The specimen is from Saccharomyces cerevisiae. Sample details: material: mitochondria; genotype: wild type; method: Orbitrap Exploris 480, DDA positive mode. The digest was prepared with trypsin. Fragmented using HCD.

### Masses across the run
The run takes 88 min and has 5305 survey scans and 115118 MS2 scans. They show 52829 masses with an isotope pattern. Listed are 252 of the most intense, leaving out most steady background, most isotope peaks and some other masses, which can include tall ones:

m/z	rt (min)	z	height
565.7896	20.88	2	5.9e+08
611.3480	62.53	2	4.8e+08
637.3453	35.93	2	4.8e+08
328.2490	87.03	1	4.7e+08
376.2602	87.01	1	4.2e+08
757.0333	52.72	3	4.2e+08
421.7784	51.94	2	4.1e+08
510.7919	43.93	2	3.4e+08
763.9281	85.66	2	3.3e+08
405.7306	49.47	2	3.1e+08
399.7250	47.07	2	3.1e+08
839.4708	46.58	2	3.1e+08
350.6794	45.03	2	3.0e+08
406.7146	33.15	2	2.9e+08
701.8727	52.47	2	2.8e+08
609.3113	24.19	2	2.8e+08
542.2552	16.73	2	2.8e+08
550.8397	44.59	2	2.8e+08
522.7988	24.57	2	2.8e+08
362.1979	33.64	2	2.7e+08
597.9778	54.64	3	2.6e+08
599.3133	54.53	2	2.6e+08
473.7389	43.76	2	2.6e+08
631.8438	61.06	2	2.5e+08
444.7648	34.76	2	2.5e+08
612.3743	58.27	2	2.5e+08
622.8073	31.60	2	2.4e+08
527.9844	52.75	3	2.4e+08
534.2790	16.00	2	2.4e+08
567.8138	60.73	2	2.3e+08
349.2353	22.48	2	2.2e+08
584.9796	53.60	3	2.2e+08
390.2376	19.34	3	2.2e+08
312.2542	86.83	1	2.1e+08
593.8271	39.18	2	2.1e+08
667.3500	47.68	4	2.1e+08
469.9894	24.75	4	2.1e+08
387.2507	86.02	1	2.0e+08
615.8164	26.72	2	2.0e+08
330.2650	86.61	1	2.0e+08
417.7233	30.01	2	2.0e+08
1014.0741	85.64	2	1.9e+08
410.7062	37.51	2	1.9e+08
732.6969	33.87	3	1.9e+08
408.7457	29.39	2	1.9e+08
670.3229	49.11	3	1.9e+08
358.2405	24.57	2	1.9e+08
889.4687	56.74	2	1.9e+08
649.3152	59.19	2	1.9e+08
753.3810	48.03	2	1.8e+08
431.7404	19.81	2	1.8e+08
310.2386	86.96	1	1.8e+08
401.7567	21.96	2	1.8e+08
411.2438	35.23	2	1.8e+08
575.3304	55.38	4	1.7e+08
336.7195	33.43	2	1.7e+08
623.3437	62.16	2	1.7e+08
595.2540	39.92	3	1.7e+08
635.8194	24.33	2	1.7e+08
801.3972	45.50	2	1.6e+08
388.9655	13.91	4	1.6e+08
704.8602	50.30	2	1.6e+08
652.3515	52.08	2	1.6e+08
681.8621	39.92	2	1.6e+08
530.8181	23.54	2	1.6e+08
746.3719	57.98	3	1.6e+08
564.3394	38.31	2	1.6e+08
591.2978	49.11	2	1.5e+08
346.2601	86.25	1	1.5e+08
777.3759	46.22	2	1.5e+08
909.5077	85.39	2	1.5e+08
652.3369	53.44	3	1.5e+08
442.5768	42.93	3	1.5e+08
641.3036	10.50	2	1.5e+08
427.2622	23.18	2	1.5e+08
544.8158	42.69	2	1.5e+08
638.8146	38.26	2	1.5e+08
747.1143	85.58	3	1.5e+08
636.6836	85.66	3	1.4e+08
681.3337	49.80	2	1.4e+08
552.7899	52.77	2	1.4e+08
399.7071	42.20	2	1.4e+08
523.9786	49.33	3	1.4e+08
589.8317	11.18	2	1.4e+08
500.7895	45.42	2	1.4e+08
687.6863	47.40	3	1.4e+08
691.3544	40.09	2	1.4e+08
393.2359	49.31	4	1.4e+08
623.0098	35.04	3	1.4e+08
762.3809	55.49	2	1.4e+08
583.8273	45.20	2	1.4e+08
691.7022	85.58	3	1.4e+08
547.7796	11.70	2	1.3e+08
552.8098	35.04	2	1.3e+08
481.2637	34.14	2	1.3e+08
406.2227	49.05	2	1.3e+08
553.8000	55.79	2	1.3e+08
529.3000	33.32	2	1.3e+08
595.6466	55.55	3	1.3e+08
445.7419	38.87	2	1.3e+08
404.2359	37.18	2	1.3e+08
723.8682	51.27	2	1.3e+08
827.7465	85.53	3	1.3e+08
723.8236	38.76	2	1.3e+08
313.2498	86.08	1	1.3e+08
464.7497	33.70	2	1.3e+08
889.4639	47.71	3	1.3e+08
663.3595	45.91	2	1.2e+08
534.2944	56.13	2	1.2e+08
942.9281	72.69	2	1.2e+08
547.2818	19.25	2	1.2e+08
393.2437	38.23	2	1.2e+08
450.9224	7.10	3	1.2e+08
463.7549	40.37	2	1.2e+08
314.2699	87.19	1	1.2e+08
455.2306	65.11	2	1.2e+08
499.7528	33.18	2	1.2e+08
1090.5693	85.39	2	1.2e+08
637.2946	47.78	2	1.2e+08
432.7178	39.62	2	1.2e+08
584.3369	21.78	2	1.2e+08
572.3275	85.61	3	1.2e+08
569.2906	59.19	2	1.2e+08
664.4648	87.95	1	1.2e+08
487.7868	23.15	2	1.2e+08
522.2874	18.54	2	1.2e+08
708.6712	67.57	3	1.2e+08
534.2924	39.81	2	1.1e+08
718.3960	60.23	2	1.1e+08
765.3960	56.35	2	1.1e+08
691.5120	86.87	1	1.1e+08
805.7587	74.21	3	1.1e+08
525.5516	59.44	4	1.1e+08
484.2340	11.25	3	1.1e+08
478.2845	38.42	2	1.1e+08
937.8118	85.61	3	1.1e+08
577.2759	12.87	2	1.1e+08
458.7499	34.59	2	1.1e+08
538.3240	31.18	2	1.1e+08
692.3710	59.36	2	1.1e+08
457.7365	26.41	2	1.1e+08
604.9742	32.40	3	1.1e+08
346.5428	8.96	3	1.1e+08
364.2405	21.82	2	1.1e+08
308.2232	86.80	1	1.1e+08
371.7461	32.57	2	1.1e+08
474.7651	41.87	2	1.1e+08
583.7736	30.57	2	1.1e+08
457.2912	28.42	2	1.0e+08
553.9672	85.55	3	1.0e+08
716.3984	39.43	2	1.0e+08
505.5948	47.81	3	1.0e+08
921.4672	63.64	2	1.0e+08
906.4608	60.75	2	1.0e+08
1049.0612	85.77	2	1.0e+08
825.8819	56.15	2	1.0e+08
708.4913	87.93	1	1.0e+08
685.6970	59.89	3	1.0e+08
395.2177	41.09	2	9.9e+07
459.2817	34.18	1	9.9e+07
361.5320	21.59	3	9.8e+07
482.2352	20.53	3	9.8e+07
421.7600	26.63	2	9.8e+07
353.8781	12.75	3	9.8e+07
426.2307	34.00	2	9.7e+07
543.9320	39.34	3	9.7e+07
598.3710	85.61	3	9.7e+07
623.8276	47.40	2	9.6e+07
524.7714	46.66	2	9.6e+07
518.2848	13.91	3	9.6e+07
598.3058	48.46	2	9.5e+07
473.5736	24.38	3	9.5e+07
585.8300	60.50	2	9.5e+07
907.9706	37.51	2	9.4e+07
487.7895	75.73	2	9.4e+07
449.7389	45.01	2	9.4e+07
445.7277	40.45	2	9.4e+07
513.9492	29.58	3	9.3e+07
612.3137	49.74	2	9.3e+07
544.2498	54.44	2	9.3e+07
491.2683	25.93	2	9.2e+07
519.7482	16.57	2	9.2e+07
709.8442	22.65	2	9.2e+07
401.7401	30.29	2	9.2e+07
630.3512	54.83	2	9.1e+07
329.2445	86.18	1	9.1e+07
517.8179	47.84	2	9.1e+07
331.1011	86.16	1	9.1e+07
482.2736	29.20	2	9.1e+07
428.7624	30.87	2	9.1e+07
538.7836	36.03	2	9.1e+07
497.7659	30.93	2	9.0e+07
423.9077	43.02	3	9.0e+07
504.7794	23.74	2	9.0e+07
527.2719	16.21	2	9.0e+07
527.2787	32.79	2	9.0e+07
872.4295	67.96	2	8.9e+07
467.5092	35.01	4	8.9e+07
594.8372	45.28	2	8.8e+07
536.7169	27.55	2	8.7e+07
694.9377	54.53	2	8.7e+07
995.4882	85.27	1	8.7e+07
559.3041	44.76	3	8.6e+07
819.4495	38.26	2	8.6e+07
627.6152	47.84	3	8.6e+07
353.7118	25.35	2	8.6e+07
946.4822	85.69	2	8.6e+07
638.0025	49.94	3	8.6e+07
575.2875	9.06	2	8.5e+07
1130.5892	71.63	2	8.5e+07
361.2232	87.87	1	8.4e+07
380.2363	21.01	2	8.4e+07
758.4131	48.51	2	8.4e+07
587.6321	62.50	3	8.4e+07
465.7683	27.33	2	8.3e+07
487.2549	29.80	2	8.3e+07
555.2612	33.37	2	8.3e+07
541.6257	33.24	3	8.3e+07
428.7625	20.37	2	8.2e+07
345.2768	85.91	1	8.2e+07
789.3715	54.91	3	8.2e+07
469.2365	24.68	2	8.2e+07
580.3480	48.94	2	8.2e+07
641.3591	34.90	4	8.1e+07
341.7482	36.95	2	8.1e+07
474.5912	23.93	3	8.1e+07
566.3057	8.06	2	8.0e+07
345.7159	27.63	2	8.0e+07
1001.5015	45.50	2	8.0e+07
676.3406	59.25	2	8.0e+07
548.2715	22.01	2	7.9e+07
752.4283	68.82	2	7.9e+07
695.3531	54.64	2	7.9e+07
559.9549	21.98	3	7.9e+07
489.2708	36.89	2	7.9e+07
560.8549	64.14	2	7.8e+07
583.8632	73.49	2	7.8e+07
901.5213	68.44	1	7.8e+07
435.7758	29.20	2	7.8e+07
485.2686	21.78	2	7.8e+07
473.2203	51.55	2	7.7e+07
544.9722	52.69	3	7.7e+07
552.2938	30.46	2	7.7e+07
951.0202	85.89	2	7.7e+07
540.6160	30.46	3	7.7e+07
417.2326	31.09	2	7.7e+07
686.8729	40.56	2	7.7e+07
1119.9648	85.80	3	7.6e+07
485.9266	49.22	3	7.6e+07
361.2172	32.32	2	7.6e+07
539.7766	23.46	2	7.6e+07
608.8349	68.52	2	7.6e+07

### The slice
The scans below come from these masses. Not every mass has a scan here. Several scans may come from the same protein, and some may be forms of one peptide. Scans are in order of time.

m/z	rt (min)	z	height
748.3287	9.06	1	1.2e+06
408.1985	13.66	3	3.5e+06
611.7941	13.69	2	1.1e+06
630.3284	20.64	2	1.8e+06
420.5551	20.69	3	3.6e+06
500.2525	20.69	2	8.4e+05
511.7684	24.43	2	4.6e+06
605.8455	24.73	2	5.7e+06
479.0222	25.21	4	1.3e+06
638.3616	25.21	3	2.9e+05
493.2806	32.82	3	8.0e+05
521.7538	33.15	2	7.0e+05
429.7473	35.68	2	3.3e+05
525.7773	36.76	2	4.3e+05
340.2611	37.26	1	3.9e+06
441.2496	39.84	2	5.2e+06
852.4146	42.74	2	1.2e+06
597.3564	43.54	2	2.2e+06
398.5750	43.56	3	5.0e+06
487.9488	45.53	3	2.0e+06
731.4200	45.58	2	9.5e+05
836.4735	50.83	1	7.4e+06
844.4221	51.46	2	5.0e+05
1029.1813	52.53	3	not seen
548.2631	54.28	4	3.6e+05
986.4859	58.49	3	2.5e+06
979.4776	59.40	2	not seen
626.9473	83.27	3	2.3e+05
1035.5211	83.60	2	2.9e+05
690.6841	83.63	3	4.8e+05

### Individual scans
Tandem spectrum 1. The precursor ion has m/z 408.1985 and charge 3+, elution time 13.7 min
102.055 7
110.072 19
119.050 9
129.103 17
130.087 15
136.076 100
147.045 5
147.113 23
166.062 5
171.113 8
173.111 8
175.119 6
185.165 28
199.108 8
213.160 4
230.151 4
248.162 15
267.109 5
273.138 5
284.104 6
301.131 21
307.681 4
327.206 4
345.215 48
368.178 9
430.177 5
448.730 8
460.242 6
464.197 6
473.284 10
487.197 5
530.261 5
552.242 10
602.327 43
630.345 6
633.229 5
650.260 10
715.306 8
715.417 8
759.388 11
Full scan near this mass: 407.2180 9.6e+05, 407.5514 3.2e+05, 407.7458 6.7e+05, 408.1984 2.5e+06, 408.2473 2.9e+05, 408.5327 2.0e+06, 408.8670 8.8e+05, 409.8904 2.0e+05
Fragment assignments: 147.11 -> y1 +K, 248.16 -> y2 +T, 345.22 -> y3 +P, 173.11 -> y3^2, 460.24 -> y4 +D, 630.35 -> y6 +GI, 759.39 -> y7 +E, 448.73 -> y8^2 +H, 530.26 -> y9^2 +Y, 464.20 -> b3 +YYH, 650.26 -> b5 +EG, 129.10 -> y1-H2O, 130.09 -> y1-NH3, 230.15 -> y2-H2O, 327.21 -> y3-H2O, 171.11 -> internal-GI, 199.11 -> internal-PT, 267.11 -> internal-HE, 273.14 -> internal-YH-CO, 301.13 -> internal-YH, 430.18 -> internal-YHE, 487.20 -> internal-YHEG, 102.06 -> Imm-E, 110.07 -> Imm-H, 136.08 -> Imm-Y
Ranked matches:
1. YYHEGIDPTK - confident
Protein: Mitochondrial inner membrane i-AAA protease supercomplex subunit MGR1 (MGR1, P25573)

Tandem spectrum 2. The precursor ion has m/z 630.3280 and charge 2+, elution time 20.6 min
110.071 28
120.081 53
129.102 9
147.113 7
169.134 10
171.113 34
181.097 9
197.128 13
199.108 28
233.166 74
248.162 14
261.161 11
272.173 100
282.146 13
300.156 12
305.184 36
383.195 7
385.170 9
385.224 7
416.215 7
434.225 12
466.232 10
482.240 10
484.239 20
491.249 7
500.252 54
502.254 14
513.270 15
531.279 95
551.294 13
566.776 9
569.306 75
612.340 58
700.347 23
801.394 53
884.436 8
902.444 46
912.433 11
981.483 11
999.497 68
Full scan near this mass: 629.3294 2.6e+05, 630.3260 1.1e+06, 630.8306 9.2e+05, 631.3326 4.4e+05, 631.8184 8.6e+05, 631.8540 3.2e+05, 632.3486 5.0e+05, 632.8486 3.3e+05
Fragment assignments: 147.11 -> y1 +K, 248.16 -> y2 +T, 385.22 -> y3 +H, 569.31 -> y5 +PS, 700.35 -> y6 +M, 801.39 -> y7 +T, 902.44 -> y8 +T, 999.50 -> y9 +P, 500.25 -> y9^2, 261.16 -> b2 +FI, 129.10 -> y1-H2O, 551.29 -> y5-H2O, 884.44 -> y8-H2O, 981.48 -> y9-H2O, 491.25 -> y9-H2O^2, 233.17 -> a2, 171.11 -> internal-PT-CO, 181.10 -> internal-PT-H2O, 199.11 -> internal-PT, 282.15 -> internal-PTT-H2O, 300.16 -> internal-PTT, 110.07 -> Imm-H, 120.08 -> Imm-F
Ranked matches:
1. FIPTTMPSHTK - confident
Protein: Mitochondrial inner membrane i-AAA protease supercomplex subunit MGR1 (MGR1, P25573)

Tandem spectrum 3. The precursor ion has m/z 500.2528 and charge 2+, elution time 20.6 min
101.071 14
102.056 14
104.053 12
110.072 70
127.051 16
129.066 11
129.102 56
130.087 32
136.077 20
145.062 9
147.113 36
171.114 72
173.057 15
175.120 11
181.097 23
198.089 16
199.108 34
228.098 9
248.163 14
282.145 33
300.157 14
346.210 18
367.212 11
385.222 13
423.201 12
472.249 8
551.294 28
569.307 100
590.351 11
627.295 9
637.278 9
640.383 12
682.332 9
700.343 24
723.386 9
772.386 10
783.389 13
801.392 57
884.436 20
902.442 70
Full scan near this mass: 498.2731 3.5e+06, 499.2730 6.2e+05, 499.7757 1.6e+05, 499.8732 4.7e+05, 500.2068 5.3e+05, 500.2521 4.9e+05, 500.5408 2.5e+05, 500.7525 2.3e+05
Against scan 2, the neutral mass is about 260.15 Da lighter. Shared peaks include that scan's y1, y2, y3, y5, y6, y7 and y8.
Fragment assignments: 147.11 -> y1 +K, 248.16 -> y2 +T, 385.22 -> y3 +H, 472.25 -> y4 +S, 569.31 -> y5 +P, 700.34 -> y6 +M, 801.39 -> y7 +T, 902.44 -> y8 +T, 199.11 -> b2 +PT, 300.16 -> b3 +T, 129.10 -> y1-H2O, 130.09 -> y1-NH3, 367.21 -> y3-H2O, 551.29 -> y5-H2O, 682.33 -> y6-H2O, 783.39 -> y7-H2O, 884.44 -> y8-H2O, 181.10 -> b2-H2O, 282.15 -> b3-H2O, 171.11 -> a2, 423.20 -> internal-PSHT, 104.05 -> Imm-M, 110.07 -> Imm-H
Ranked matches:
1. PTTMPSHTK - confident
Protein: Mitochondrial inner membrane i-AAA protease supercomplex subunit MGR1 (MGR1, P25573)

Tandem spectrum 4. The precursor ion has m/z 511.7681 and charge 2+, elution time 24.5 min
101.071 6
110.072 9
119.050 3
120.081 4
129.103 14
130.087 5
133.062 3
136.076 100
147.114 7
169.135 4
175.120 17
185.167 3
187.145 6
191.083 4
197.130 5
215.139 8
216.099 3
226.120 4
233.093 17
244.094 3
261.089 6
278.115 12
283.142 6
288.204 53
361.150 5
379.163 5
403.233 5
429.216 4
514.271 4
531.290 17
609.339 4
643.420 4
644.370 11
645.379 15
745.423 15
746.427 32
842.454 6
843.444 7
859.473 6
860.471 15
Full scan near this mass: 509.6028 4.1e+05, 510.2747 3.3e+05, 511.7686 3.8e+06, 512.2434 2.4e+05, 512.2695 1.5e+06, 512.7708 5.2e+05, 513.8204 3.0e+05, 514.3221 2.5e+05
Fragment assignments: 175.12 -> y1 +R, 288.20 -> y2 +I, 403.23 -> y3 +D, 531.29 -> y4 +Q, 644.37 -> y5 +I, 745.42 -> y6 +T, 859.47 -> y7 +N, 278.12 -> b2 +YN, 379.16 -> b3 +T, 261.09 -> b2-NH3, 361.15 -> b3-H2O, 187.15 -> internal-TI-CO, 197.13 -> internal-TI-H2O, 215.14 -> internal-TI, 216.10 -> internal-NT, 244.09 -> internal-QD, 101.07 -> Imm-Q, 136.08 -> Imm-Y
Ranked matches:
1. YNTIQDIR - confident
Protein: 3-methyl-2-oxobutanoate hydroxymethyltransferase (ECM31, P38122)

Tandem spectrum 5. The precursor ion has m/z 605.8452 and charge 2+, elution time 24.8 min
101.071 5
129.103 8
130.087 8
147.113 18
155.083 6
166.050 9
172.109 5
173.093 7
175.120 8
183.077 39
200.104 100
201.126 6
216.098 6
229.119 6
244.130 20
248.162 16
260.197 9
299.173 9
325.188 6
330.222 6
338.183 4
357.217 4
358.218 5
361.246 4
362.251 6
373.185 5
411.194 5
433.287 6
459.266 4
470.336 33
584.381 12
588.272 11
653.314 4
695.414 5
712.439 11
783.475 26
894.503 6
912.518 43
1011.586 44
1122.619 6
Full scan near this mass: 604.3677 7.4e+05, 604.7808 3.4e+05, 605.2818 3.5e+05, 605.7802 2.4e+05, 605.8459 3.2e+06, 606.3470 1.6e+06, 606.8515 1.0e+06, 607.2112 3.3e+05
Fragment assignments: 147.11 -> y1 +K, 260.20 -> y2 +I, 470.34 -> y4 +PI, 584.38 -> y5 +N, 712.44 -> y6 +Q, 783.48 -> y7 +A, 912.52 -> y8 +E, 1011.59 -> y9 +V, 200.10 -> b2 +AQ, 299.17 -> b3 +V, 129.10 -> y1-H2O, 130.09 -> y1-NH3, 695.41 -> y6-NH3, 894.50 -> y8-H2O, 1122.62 -> y10-NH3, 183.08 -> b2-NH3, 172.11 -> a2, 201.13 -> internal-VE-CO, 229.12 -> internal-VE, 325.19 -> internal-NPI, 101.07 -> Imm-Q
Ranked matches:
1. AQVEAQNPIIK - confident
Protein: Mitochondrial inner membrane i-AAA protease supercomplex subunit MGR1 (MGR1, P25573)

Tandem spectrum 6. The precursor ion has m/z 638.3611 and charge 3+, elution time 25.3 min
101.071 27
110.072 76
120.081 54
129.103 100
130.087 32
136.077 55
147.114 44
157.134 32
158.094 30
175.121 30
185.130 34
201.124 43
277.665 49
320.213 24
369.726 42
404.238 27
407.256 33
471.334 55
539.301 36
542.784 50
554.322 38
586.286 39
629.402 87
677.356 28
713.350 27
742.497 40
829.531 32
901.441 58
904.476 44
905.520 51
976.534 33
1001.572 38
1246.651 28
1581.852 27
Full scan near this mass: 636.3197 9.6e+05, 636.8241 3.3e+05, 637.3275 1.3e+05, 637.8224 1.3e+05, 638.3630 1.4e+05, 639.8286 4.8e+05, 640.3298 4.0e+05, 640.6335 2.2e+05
Fragment assignments: 147.11 -> y1 +K, 471.33 -> y4 +PVK, 629.40 -> y6 +SA, 742.50 -> y7 +I, 829.53 -> y8 +S, 1001.57 -> y10 +GD, 1246.65 -> y13 +ASS, 407.26 -> b3 +RLH, 554.32 -> b4 +F, 277.67 -> b4^2, 369.73 -> b6^2 +LA, 542.78 -> b10^2, 129.10 -> y1-H2O, 130.09 -> y1-NH3, 404.24 -> b7-H2O^2, 677.36 -> b13-H2O^2, 157.13 -> internal-LA-CO, 185.13 -> internal-LA, 201.12 -> internal-SI, 110.07 -> Imm-H, 120.08 -> Imm-F
Ranked matches:
1. RLHFLASSGDSISAPVKK - confident
Protein: Mitochondrial inner membrane i-AAA protease supercomplex subunit MGR1 (MGR1, P25573)

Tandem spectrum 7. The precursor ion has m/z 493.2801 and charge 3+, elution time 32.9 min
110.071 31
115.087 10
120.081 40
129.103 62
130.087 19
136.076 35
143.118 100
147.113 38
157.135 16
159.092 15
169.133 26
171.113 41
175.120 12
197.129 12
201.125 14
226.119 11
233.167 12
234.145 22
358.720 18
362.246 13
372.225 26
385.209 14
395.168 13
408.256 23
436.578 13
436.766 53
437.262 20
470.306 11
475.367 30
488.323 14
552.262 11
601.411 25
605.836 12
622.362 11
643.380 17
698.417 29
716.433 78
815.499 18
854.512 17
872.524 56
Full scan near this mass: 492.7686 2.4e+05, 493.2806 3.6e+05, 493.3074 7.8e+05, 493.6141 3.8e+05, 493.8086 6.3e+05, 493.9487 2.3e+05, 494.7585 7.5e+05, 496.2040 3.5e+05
Fragment assignments: 147.11 -> y1 +K, 372.23 -> y3 +PQ, 643.38 -> y6 +GLT, 605.84 -> y11^2, 436.58 -> y12^3 +P, 171.11 -> b2 +GI, 129.10 -> y1-H2O, 130.09 -> y1-NH3, 143.12 -> a2, 552.26 -> internal-PVM[+15.9949]AH, 110.07 -> Imm-H
Ranked matches:
1. GIPVM[+15.9949]AHIGLTPQK - fairly confident
Protein: 3-methyl-2-oxobutanoate hydroxymethyltransferase (ECM31, P38122)

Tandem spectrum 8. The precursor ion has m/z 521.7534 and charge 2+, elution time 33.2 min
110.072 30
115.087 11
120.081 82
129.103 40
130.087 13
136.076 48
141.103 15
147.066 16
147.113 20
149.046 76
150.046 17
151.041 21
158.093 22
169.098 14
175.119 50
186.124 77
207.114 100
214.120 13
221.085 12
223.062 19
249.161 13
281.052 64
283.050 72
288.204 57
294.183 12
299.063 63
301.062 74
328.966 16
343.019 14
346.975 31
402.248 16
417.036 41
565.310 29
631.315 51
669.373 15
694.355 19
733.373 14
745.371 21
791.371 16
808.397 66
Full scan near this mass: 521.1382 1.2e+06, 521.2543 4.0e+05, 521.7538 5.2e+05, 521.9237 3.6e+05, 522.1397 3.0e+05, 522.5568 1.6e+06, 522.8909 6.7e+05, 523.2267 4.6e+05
Fragment assignments: 175.12 -> y1 +R, 402.25 -> y3 +LN, 565.31 -> y4 +Y, 694.36 -> y5 +E, 808.40 -> y6 +N, 158.09 -> y1-NH3, 791.37 -> y6-NH3, 207.11 -> a2, 120.08 -> Imm-F, 136.08 -> Imm-Y
Ranked matches:
1. SFNEYLNR - confident
Protein: Mitochondrial inner membrane i-AAA protease supercomplex subunit MGR1 (MGR1, P25573)

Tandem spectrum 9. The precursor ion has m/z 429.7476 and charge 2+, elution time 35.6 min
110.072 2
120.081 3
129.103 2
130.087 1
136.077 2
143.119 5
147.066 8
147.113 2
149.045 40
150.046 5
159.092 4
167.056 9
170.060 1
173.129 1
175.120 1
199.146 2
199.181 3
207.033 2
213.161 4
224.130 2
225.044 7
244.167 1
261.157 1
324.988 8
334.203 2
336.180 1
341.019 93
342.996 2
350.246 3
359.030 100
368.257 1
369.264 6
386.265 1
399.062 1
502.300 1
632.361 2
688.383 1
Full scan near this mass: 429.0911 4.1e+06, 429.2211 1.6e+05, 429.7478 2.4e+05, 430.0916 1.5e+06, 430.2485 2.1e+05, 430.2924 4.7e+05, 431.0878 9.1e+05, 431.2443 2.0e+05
Fragment assignments: 147.11 -> y1 +K, 261.16 -> y2 +N, 502.30 -> y4 +IQ, 688.38 -> y5 +W, 129.10 -> y1-H2O, 130.09 -> y1-NH3, 336.18 -> y5-NH3^2, 143.12 -> a2, 159.09 -> Imm-W
Ranked matches:
1. GLWIQNK - fairly confident
Protein: Probable endonuclease LCL3 (LCL3, P53153)

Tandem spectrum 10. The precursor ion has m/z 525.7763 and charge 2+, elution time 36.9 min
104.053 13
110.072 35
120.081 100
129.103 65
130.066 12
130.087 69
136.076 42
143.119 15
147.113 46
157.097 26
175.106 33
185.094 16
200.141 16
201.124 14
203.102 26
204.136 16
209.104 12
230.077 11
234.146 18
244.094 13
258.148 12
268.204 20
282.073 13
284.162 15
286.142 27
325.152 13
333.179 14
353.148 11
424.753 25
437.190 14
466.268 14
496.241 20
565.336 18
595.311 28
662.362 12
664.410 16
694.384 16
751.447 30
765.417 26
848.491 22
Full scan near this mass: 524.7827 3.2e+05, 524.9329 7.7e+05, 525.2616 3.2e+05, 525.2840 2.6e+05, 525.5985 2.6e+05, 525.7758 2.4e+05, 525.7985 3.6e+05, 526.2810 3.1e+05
Fragment assignments: 147.11 -> y1 +K, 204.14 -> y2 +G, 333.18 -> y3 +E, 496.24 -> y4 +Y, 595.31 -> y5 +V, 694.38 -> y6 +V, 765.42 -> y7 +A, 286.14 -> b3 +DGL, 129.10 -> y1-H2O, 130.09 -> y1-NH3, 258.15 -> a3, 136.08 -> Imm-Y
Ranked matches:
1. DGLAVVYEGK - fairly confident
Protein: Probable endonuclease LCL3 (LCL3, P53153)

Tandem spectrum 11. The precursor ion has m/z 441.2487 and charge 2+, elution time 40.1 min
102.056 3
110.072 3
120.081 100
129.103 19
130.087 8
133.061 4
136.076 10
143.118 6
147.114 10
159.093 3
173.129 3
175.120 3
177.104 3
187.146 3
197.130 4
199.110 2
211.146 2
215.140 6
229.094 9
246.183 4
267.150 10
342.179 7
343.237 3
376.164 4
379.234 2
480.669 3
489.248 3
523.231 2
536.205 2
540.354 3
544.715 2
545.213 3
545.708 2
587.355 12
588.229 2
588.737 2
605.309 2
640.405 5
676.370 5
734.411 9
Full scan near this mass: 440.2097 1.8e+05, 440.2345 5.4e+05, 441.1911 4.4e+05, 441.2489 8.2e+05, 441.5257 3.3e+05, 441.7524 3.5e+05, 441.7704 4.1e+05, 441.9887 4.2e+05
Fragment assignments: 147.11 -> y1 +K, 246.18 -> y2 +V, 587.36 -> y5 +NNI, 734.41 -> y6 +F, 523.23 -> b4, 129.10 -> y1-H2O, 130.09 -> y1-NH3, 267.15 -> a2, 229.09 -> internal-NN, 342.18 -> internal-NNI, 376.16 -> internal-FNN, 489.25 -> internal-FNNI, 120.08 -> Imm-F
Ranked matches:
1. FFNNIVK - confident
Protein: Mitochondrial inner membrane i-AAA protease supercomplex subunit MGR1 (MGR1, P25573)

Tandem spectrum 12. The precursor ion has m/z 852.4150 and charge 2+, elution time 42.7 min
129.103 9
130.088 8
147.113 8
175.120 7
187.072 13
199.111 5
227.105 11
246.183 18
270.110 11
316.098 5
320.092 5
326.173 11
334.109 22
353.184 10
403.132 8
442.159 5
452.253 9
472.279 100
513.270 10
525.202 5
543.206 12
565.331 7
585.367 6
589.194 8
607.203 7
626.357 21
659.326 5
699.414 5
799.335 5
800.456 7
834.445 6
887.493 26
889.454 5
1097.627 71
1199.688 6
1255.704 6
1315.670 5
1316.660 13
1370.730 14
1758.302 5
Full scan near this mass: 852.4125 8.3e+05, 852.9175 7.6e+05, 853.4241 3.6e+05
Fragment assignments: 147.11 -> y1 +K, 246.18 -> y2 +V, 472.28 -> y4 +PE, 585.37 -> y5 +I, 699.41 -> y6 +N, 800.46 -> y7 +T, 887.49 -> y8 +S, 1097.63 -> y10 +PL, 1255.70 -> y12 +GT, 1370.73 -> y13 +N[+0.9840], 187.07 -> b2 +DA, 334.11 -> b3 +M[+15.9949], 607.20 -> b6 +N[+0.9840]GT, 129.10 -> y1-H2O, 130.09 -> y1-NH3, 270.11 -> b3-CH4SO, 316.10 -> b3-H2O, 442.16 -> b5-CH4SO, 543.21 -> b6-CH4SO, 589.19 -> b6-H2O, 799.34 -> b8-H2O, 199.11 -> internal-TP, 227.11 -> internal-PE, 320.09 -> internal-M[+15.9949]N[+0.9840]G, 326.17 -> internal-PEV, 513.27 -> internal-PLSTN, 626.36 -> internal-PLSTNI
Ranked matches:
1. DAM[+15.9949]N[+0.9840]GTPLSTNIPEVK - fairly confident
Protein: Mitochondrial inner membrane i-AAA protease supercomplex subunit MGR1 (MGR1, P25573)

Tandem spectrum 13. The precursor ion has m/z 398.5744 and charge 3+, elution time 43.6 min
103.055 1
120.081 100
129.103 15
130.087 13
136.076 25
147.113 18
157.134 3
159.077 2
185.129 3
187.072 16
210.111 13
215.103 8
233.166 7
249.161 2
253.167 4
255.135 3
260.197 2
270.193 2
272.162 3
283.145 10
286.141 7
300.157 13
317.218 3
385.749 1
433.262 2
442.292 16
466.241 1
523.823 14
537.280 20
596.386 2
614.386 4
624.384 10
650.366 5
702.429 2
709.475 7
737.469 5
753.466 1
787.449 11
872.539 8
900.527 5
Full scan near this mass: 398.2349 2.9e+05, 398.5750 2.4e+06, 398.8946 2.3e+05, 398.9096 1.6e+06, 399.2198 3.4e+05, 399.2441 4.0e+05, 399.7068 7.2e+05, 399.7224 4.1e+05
Fragment assignments: 147.11 -> y1 +K, 260.20 -> y2 +L, 317.22 -> y3 +G, 614.39 -> y6 +PSL, 385.75 -> y7^2 +R, 442.29 -> y8^2 +I, 523.82 -> y9^2 +Y, 129.10 -> y1-H2O, 130.09 -> y1-NH3, 753.47 -> y7-NH3, 283.15 -> a2, 270.19 -> internal-IR, 120.08 -> Imm-F, 136.08 -> Imm-Y
Ranked matches:
1. FYIRPSLGLK - confident
Protein: Mitochondrial inner membrane i-AAA protease supercomplex subunit MGR1 (MGR1, P25573)

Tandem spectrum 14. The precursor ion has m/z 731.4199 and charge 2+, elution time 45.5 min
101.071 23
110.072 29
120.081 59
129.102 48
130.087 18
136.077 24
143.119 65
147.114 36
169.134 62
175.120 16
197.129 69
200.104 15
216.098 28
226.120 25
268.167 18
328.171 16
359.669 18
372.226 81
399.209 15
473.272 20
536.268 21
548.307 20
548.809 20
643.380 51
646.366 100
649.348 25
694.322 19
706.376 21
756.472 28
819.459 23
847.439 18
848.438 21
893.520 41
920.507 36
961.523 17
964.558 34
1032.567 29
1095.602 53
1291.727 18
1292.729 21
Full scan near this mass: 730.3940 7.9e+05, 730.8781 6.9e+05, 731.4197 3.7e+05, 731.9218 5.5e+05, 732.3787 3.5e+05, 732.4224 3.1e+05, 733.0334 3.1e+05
Relative to scan 7, this peptide measures about 15.99 Da lighter. Recurring here: scan 7's y1, y3 and y6.
Fragment assignments: 147.11 -> y1 +K, 372.23 -> y3 +PQ, 473.27 -> y4 +T, 643.38 -> y6 +GL, 756.47 -> y7 +I, 893.52 -> y8 +H, 964.56 -> y9 +A, 1095.60 -> y10 +M, 548.31 -> y10^2, 1291.73 -> y12 +PV, 646.37 -> y12^2, 268.17 -> b3 +GIP, 706.38 -> b7, 819.46 -> b8 +I, 129.10 -> y1-H2O, 130.09 -> y1-NH3, 143.12 -> a2, 169.13 -> internal-PV-CO, 197.13 -> internal-PV, 226.12 -> internal-PQ, 328.17 -> internal-PVM, 399.21 -> internal-PVMA, 536.27 -> internal-PVMAH, 649.35 -> internal-PVMAHI, 101.07 -> Imm-Q, 110.07 -> Imm-H, 548.81 -> y10^2 M+1, 1292.73 -> y12 M+1
Ranked matches:
1. GIPVMAHIGLTPQK - confident
Protein: 3-methyl-2-oxobutanoate hydroxymethyltransferase (ECM31, P38122)

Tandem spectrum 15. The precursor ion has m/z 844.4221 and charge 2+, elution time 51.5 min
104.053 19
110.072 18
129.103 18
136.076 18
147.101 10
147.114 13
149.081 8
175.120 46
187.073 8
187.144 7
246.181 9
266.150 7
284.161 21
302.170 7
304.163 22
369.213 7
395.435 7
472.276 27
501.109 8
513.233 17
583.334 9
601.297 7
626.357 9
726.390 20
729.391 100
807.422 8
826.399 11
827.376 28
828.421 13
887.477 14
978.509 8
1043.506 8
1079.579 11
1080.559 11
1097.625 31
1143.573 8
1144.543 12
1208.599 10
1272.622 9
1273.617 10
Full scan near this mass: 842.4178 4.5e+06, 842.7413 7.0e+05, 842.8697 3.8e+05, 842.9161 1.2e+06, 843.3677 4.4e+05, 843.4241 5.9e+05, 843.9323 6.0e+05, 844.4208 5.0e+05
Relative to scan 12, the neutral mass is about 15.99 Da lighter. Recurring here: scan 12's b2, y1, y2, y4, y8 and y10.
Fragment assignments: 147.11 -> y1 +K, 246.18 -> y2 +V, 472.28 -> y4 +PE, 887.48 -> y8, 1097.63 -> y10 +PL, 187.07 -> b2 +DA, 129.10 -> y1-H2O, 104.05 -> Imm-M
Ranked matches:
1. DAMN[+0.9840]GTPLSTNIPEVK - leaning
2. DAMNGTPLSTNIPEVK as its M+1 isotope - doubtful
Deamidation and a 13C precursor both add about 1 Da.
Protein: Mitochondrial inner membrane i-AAA protease supercomplex subunit MGR1 (MGR1, P25573)

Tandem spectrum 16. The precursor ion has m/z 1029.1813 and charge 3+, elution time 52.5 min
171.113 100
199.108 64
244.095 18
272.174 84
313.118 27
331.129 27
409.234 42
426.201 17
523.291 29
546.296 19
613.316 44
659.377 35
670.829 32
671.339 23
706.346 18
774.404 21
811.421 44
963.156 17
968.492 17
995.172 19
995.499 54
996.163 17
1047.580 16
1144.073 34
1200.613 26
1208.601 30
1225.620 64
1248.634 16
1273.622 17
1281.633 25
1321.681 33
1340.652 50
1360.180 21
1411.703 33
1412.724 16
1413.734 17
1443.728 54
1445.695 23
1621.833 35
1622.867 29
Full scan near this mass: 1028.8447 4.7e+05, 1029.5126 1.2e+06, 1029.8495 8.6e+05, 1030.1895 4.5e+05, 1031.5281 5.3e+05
Fragment assignments: 1047.58 -> y10, 1144.07 -> y22^2, 1321.68 -> y25^2 +ELI, 244.10 -> b2 +EN, 331.13 -> b3 +S, 1200.61 -> b11, 1248.63 -> y24-NH3^2, 1412.72 -> y27-H2O^2, 313.12 -> b3-H2O, 426.20 -> b4-H2O
Ranked matches:
1. ENSIELINSISHNPQSSSTGLEGLSESKK - tentative
Protein: Mitochondrial inner membrane i-AAA protease supercomplex subunit MGR1 (MGR1, P25573), if the peptide is right

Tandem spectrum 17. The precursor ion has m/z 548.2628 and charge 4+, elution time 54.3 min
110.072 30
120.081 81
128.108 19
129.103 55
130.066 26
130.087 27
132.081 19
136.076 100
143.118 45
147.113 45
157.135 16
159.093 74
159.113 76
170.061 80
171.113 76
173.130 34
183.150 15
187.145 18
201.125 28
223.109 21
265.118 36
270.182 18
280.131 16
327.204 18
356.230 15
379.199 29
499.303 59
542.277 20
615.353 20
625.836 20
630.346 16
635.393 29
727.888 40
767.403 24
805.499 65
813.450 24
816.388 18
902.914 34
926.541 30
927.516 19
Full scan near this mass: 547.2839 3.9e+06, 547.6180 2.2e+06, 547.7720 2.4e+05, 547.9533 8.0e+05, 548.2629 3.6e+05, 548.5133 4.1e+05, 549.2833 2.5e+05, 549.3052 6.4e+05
Fragment assignments: 499.30 -> y5, 630.35 -> y6 +M, 767.40 -> y7 +H, 816.39 -> y14^2, 201.13 -> b2 +VT, 173.13 -> a2, 110.07 -> Imm-H, 120.08 -> Imm-F
Ranked matches:
1. VTSVGDGDNFHFFHMPGGIR - fairly confident
Protein: Probable endonuclease LCL3 (LCL3, P53153)

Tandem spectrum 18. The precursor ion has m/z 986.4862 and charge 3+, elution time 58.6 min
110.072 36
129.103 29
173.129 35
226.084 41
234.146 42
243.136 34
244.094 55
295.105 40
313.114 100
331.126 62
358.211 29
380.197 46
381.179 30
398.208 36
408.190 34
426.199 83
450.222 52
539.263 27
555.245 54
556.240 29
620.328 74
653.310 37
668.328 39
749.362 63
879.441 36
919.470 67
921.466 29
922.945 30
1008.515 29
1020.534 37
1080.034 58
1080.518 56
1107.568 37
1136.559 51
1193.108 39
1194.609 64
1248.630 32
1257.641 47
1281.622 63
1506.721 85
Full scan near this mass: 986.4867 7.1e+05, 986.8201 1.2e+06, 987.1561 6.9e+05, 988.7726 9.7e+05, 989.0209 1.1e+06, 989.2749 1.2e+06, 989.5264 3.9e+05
Fragment assignments: 234.15 -> y2 +SK, 450.22 -> y4 +SE, 620.33 -> y6 +GL, 749.36 -> y7 +E, 919.47 -> y9 +GL, 1020.53 -> y10 +T, 1107.57 -> y11 +S, 1194.61 -> y12 +S, 1281.62 -> y13 +S, 1506.72 -> y15 +PQ, 879.44 -> y17^2 +HN, 922.95 -> y18^2 +S, 1080.03 -> y21^2 +NSI, 1136.56 -> y22^2 +I, 1193.11 -> y23^2 +L, 1257.64 -> y24^2 +E, 244.09 -> b2 +EN, 331.13 -> b3 +S, 129.10 -> y1-H2O, 1248.63 -> y24-H2O^2, 226.08 -> b2-H2O, 313.11 -> b3-H2O, 426.20 -> b4-H2O, 555.25 -> b5-H2O, 668.33 -> b6-H2O, 243.14 -> internal-IE, 110.07 -> Imm-H
Ranked matches:
1. ENSIELINSISHNPQSSSTGLEGLSESK - confident
Protein: Mitochondrial inner membrane i-AAA protease supercomplex subunit MGR1 (MGR1, P25573)

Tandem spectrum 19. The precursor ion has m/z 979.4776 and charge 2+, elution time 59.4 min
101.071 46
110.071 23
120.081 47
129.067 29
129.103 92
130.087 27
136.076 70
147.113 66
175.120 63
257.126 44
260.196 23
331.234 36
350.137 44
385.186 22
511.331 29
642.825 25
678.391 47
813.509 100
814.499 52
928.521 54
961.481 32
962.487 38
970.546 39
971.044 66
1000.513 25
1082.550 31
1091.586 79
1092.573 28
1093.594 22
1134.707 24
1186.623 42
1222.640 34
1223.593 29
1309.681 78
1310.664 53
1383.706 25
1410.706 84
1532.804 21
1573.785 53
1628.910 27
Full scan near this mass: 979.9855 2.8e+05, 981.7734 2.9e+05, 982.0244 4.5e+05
Fragment assignments: 175.12 -> y1 +R, 813.51 -> y7, 928.52 -> y8 +N[+0.9840], 1091.59 -> y9 +Y, 1222.64 -> y10 +M, 1309.68 -> y11 +S, 1410.71 -> y12 +T, 1573.79 -> y13 +Y, 129.07 -> b2 +GA, 257.13 -> b3 +Q, 385.19 -> b5 +GA, 101.07 -> a2, 136.08 -> Imm-Y
Ranked matches:
1. GAQGAYTSMYN[+0.9840]GVQQLLR - confident
Protein: Mitochondrial FAD carrier protein FLX1 (FLX1, P40464)

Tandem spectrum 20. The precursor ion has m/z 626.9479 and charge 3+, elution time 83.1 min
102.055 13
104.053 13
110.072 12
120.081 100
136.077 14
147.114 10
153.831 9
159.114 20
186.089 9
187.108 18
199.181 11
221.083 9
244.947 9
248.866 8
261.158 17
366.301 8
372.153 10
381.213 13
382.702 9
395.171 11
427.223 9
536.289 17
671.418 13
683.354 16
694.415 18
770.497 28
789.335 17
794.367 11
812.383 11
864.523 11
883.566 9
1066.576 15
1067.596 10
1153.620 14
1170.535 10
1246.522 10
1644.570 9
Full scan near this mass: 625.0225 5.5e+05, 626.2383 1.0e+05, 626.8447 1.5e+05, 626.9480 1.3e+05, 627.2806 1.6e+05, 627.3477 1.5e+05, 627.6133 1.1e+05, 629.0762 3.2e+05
Fragment assignments: 147.11 -> y1 +K, 261.16 -> y2 +N, 536.29 -> y4 +FQ, 683.35 -> y5 +F, 812.38 -> y6 +E, 789.34 -> b6, 395.17 -> b6^2, 102.06 -> Imm-E, 104.05 -> Imm-M, 110.07 -> Imm-H, 120.08 -> Imm-F
Ranked matches:
1. M[+15.9949]EFHLDMFEFFQNK - fairly confident
Protein: Mitochondrial inner membrane i-AAA protease supercomplex subunit MGR1 (MGR1, P25573)

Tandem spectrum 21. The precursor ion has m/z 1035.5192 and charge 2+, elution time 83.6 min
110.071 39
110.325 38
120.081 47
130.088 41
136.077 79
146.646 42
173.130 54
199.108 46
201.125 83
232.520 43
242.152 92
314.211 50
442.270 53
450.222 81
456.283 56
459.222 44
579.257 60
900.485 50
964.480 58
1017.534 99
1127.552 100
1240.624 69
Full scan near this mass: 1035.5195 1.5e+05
Fragment assignments: 964.48 -> y8, 1127.55 -> y9 +Y, 1240.62 -> y10 +L, 201.13 -> b2 +SL, 314.21 -> b3 +L, 442.27 -> b4 +Q, 130.09 -> y1-NH3, 900.49 -> y8-CH4SO, 173.13 -> a2, 242.15 -> internal-LQ, 136.08 -> Imm-Y
Ranked matches:
1. SLLQMQELYETAM[+15.9949]QLQK - fairly confident
Protein: 3-methyl-2-oxobutanoate hydroxymethyltransferase (ECM31, P38122)

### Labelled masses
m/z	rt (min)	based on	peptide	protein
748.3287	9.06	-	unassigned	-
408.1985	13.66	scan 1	YYHEGIDPTK	MGR1
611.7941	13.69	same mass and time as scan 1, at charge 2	YYHEGIDPTK	MGR1
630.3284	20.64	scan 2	FIPTTMPSHTK	MGR1
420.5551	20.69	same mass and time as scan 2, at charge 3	FIPTTMPSHTK	MGR1
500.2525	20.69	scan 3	PTTMPSHTK	MGR1
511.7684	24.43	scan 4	YNTIQDIR	ECM31
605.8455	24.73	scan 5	AQVEAQNPIIK	MGR1
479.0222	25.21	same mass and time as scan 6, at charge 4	RLHFLASSGDSISAPVKK	MGR1
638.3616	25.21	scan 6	RLHFLASSGDSISAPVKK	MGR1
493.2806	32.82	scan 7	GIPVM[+15.9949]AHIGLTPQK	ECM31
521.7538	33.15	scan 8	SFNEYLNR	MGR1
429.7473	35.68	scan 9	GLWIQNK	LCL3
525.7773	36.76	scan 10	DGLAVVYEGK	LCL3
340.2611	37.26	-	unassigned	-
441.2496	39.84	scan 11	FFNNIVK	MGR1
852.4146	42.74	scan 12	DAM[+15.9949]N[+0.9840]GTPLSTNIPEVK	MGR1
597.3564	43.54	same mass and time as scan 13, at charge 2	FYIRPSLGLK	MGR1
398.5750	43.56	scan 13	FYIRPSLGLK	MGR1
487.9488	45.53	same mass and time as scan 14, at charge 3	GIPVMAHIGLTPQK	ECM31
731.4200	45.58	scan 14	GIPVMAHIGLTPQK	ECM31
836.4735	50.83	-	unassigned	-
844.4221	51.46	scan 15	DAMN[+0.9840]GTPLSTNIPEVK (uncertain)	MGR1
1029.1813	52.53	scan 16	ENSIELINSISHNPQSSSTGLEGLSESKK (uncertain)	MGR1, if the peptide is right
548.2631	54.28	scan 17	VTSVGDGDNFHFFHMPGGIR	LCL3
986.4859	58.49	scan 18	ENSIELINSISHNPQSSSTGLEGLSESK	MGR1
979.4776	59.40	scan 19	GAQGAYTSMYN[+0.9840]GVQQLLR	FLX1
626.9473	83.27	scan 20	M[+15.9949]EFHLDMFEFFQNK	MGR1
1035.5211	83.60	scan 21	SLLQMQELYETAM[+15.9949]QLQK	ECM31
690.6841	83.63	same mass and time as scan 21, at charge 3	SLLQMQELYETAM[+15.9949]QLQK	ECM31

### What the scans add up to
- Scans 1, 2, 3, 5, 6, 8, 11, 12, 13, 15, 18 and 20: 11 peptides of Mitochondrial inner membrane i-AAA protease supercomplex subunit MGR1 (MGR1, P25573). These scans cover residues 33-42, 192-208, 213-228, 236-246, 257-278, 283-310, 320-337 and 384-394 of its 417 residues. Scan 16 may belong here too.
- Scans 4, 7, 14 and 21: 3 peptides of 3-methyl-2-oxobutanoate hydroxymethyltransferase (ECM31, P38122). These scans cover residues 25-32, 160-173 and 187-203 of its 312 residues.
- Scans 9, 10 and 17: 3 peptides of Probable endonuclease LCL3 (LCL3, P53153). These scans cover residues 59-78, 223-232 and 257-263 of its 274 residues.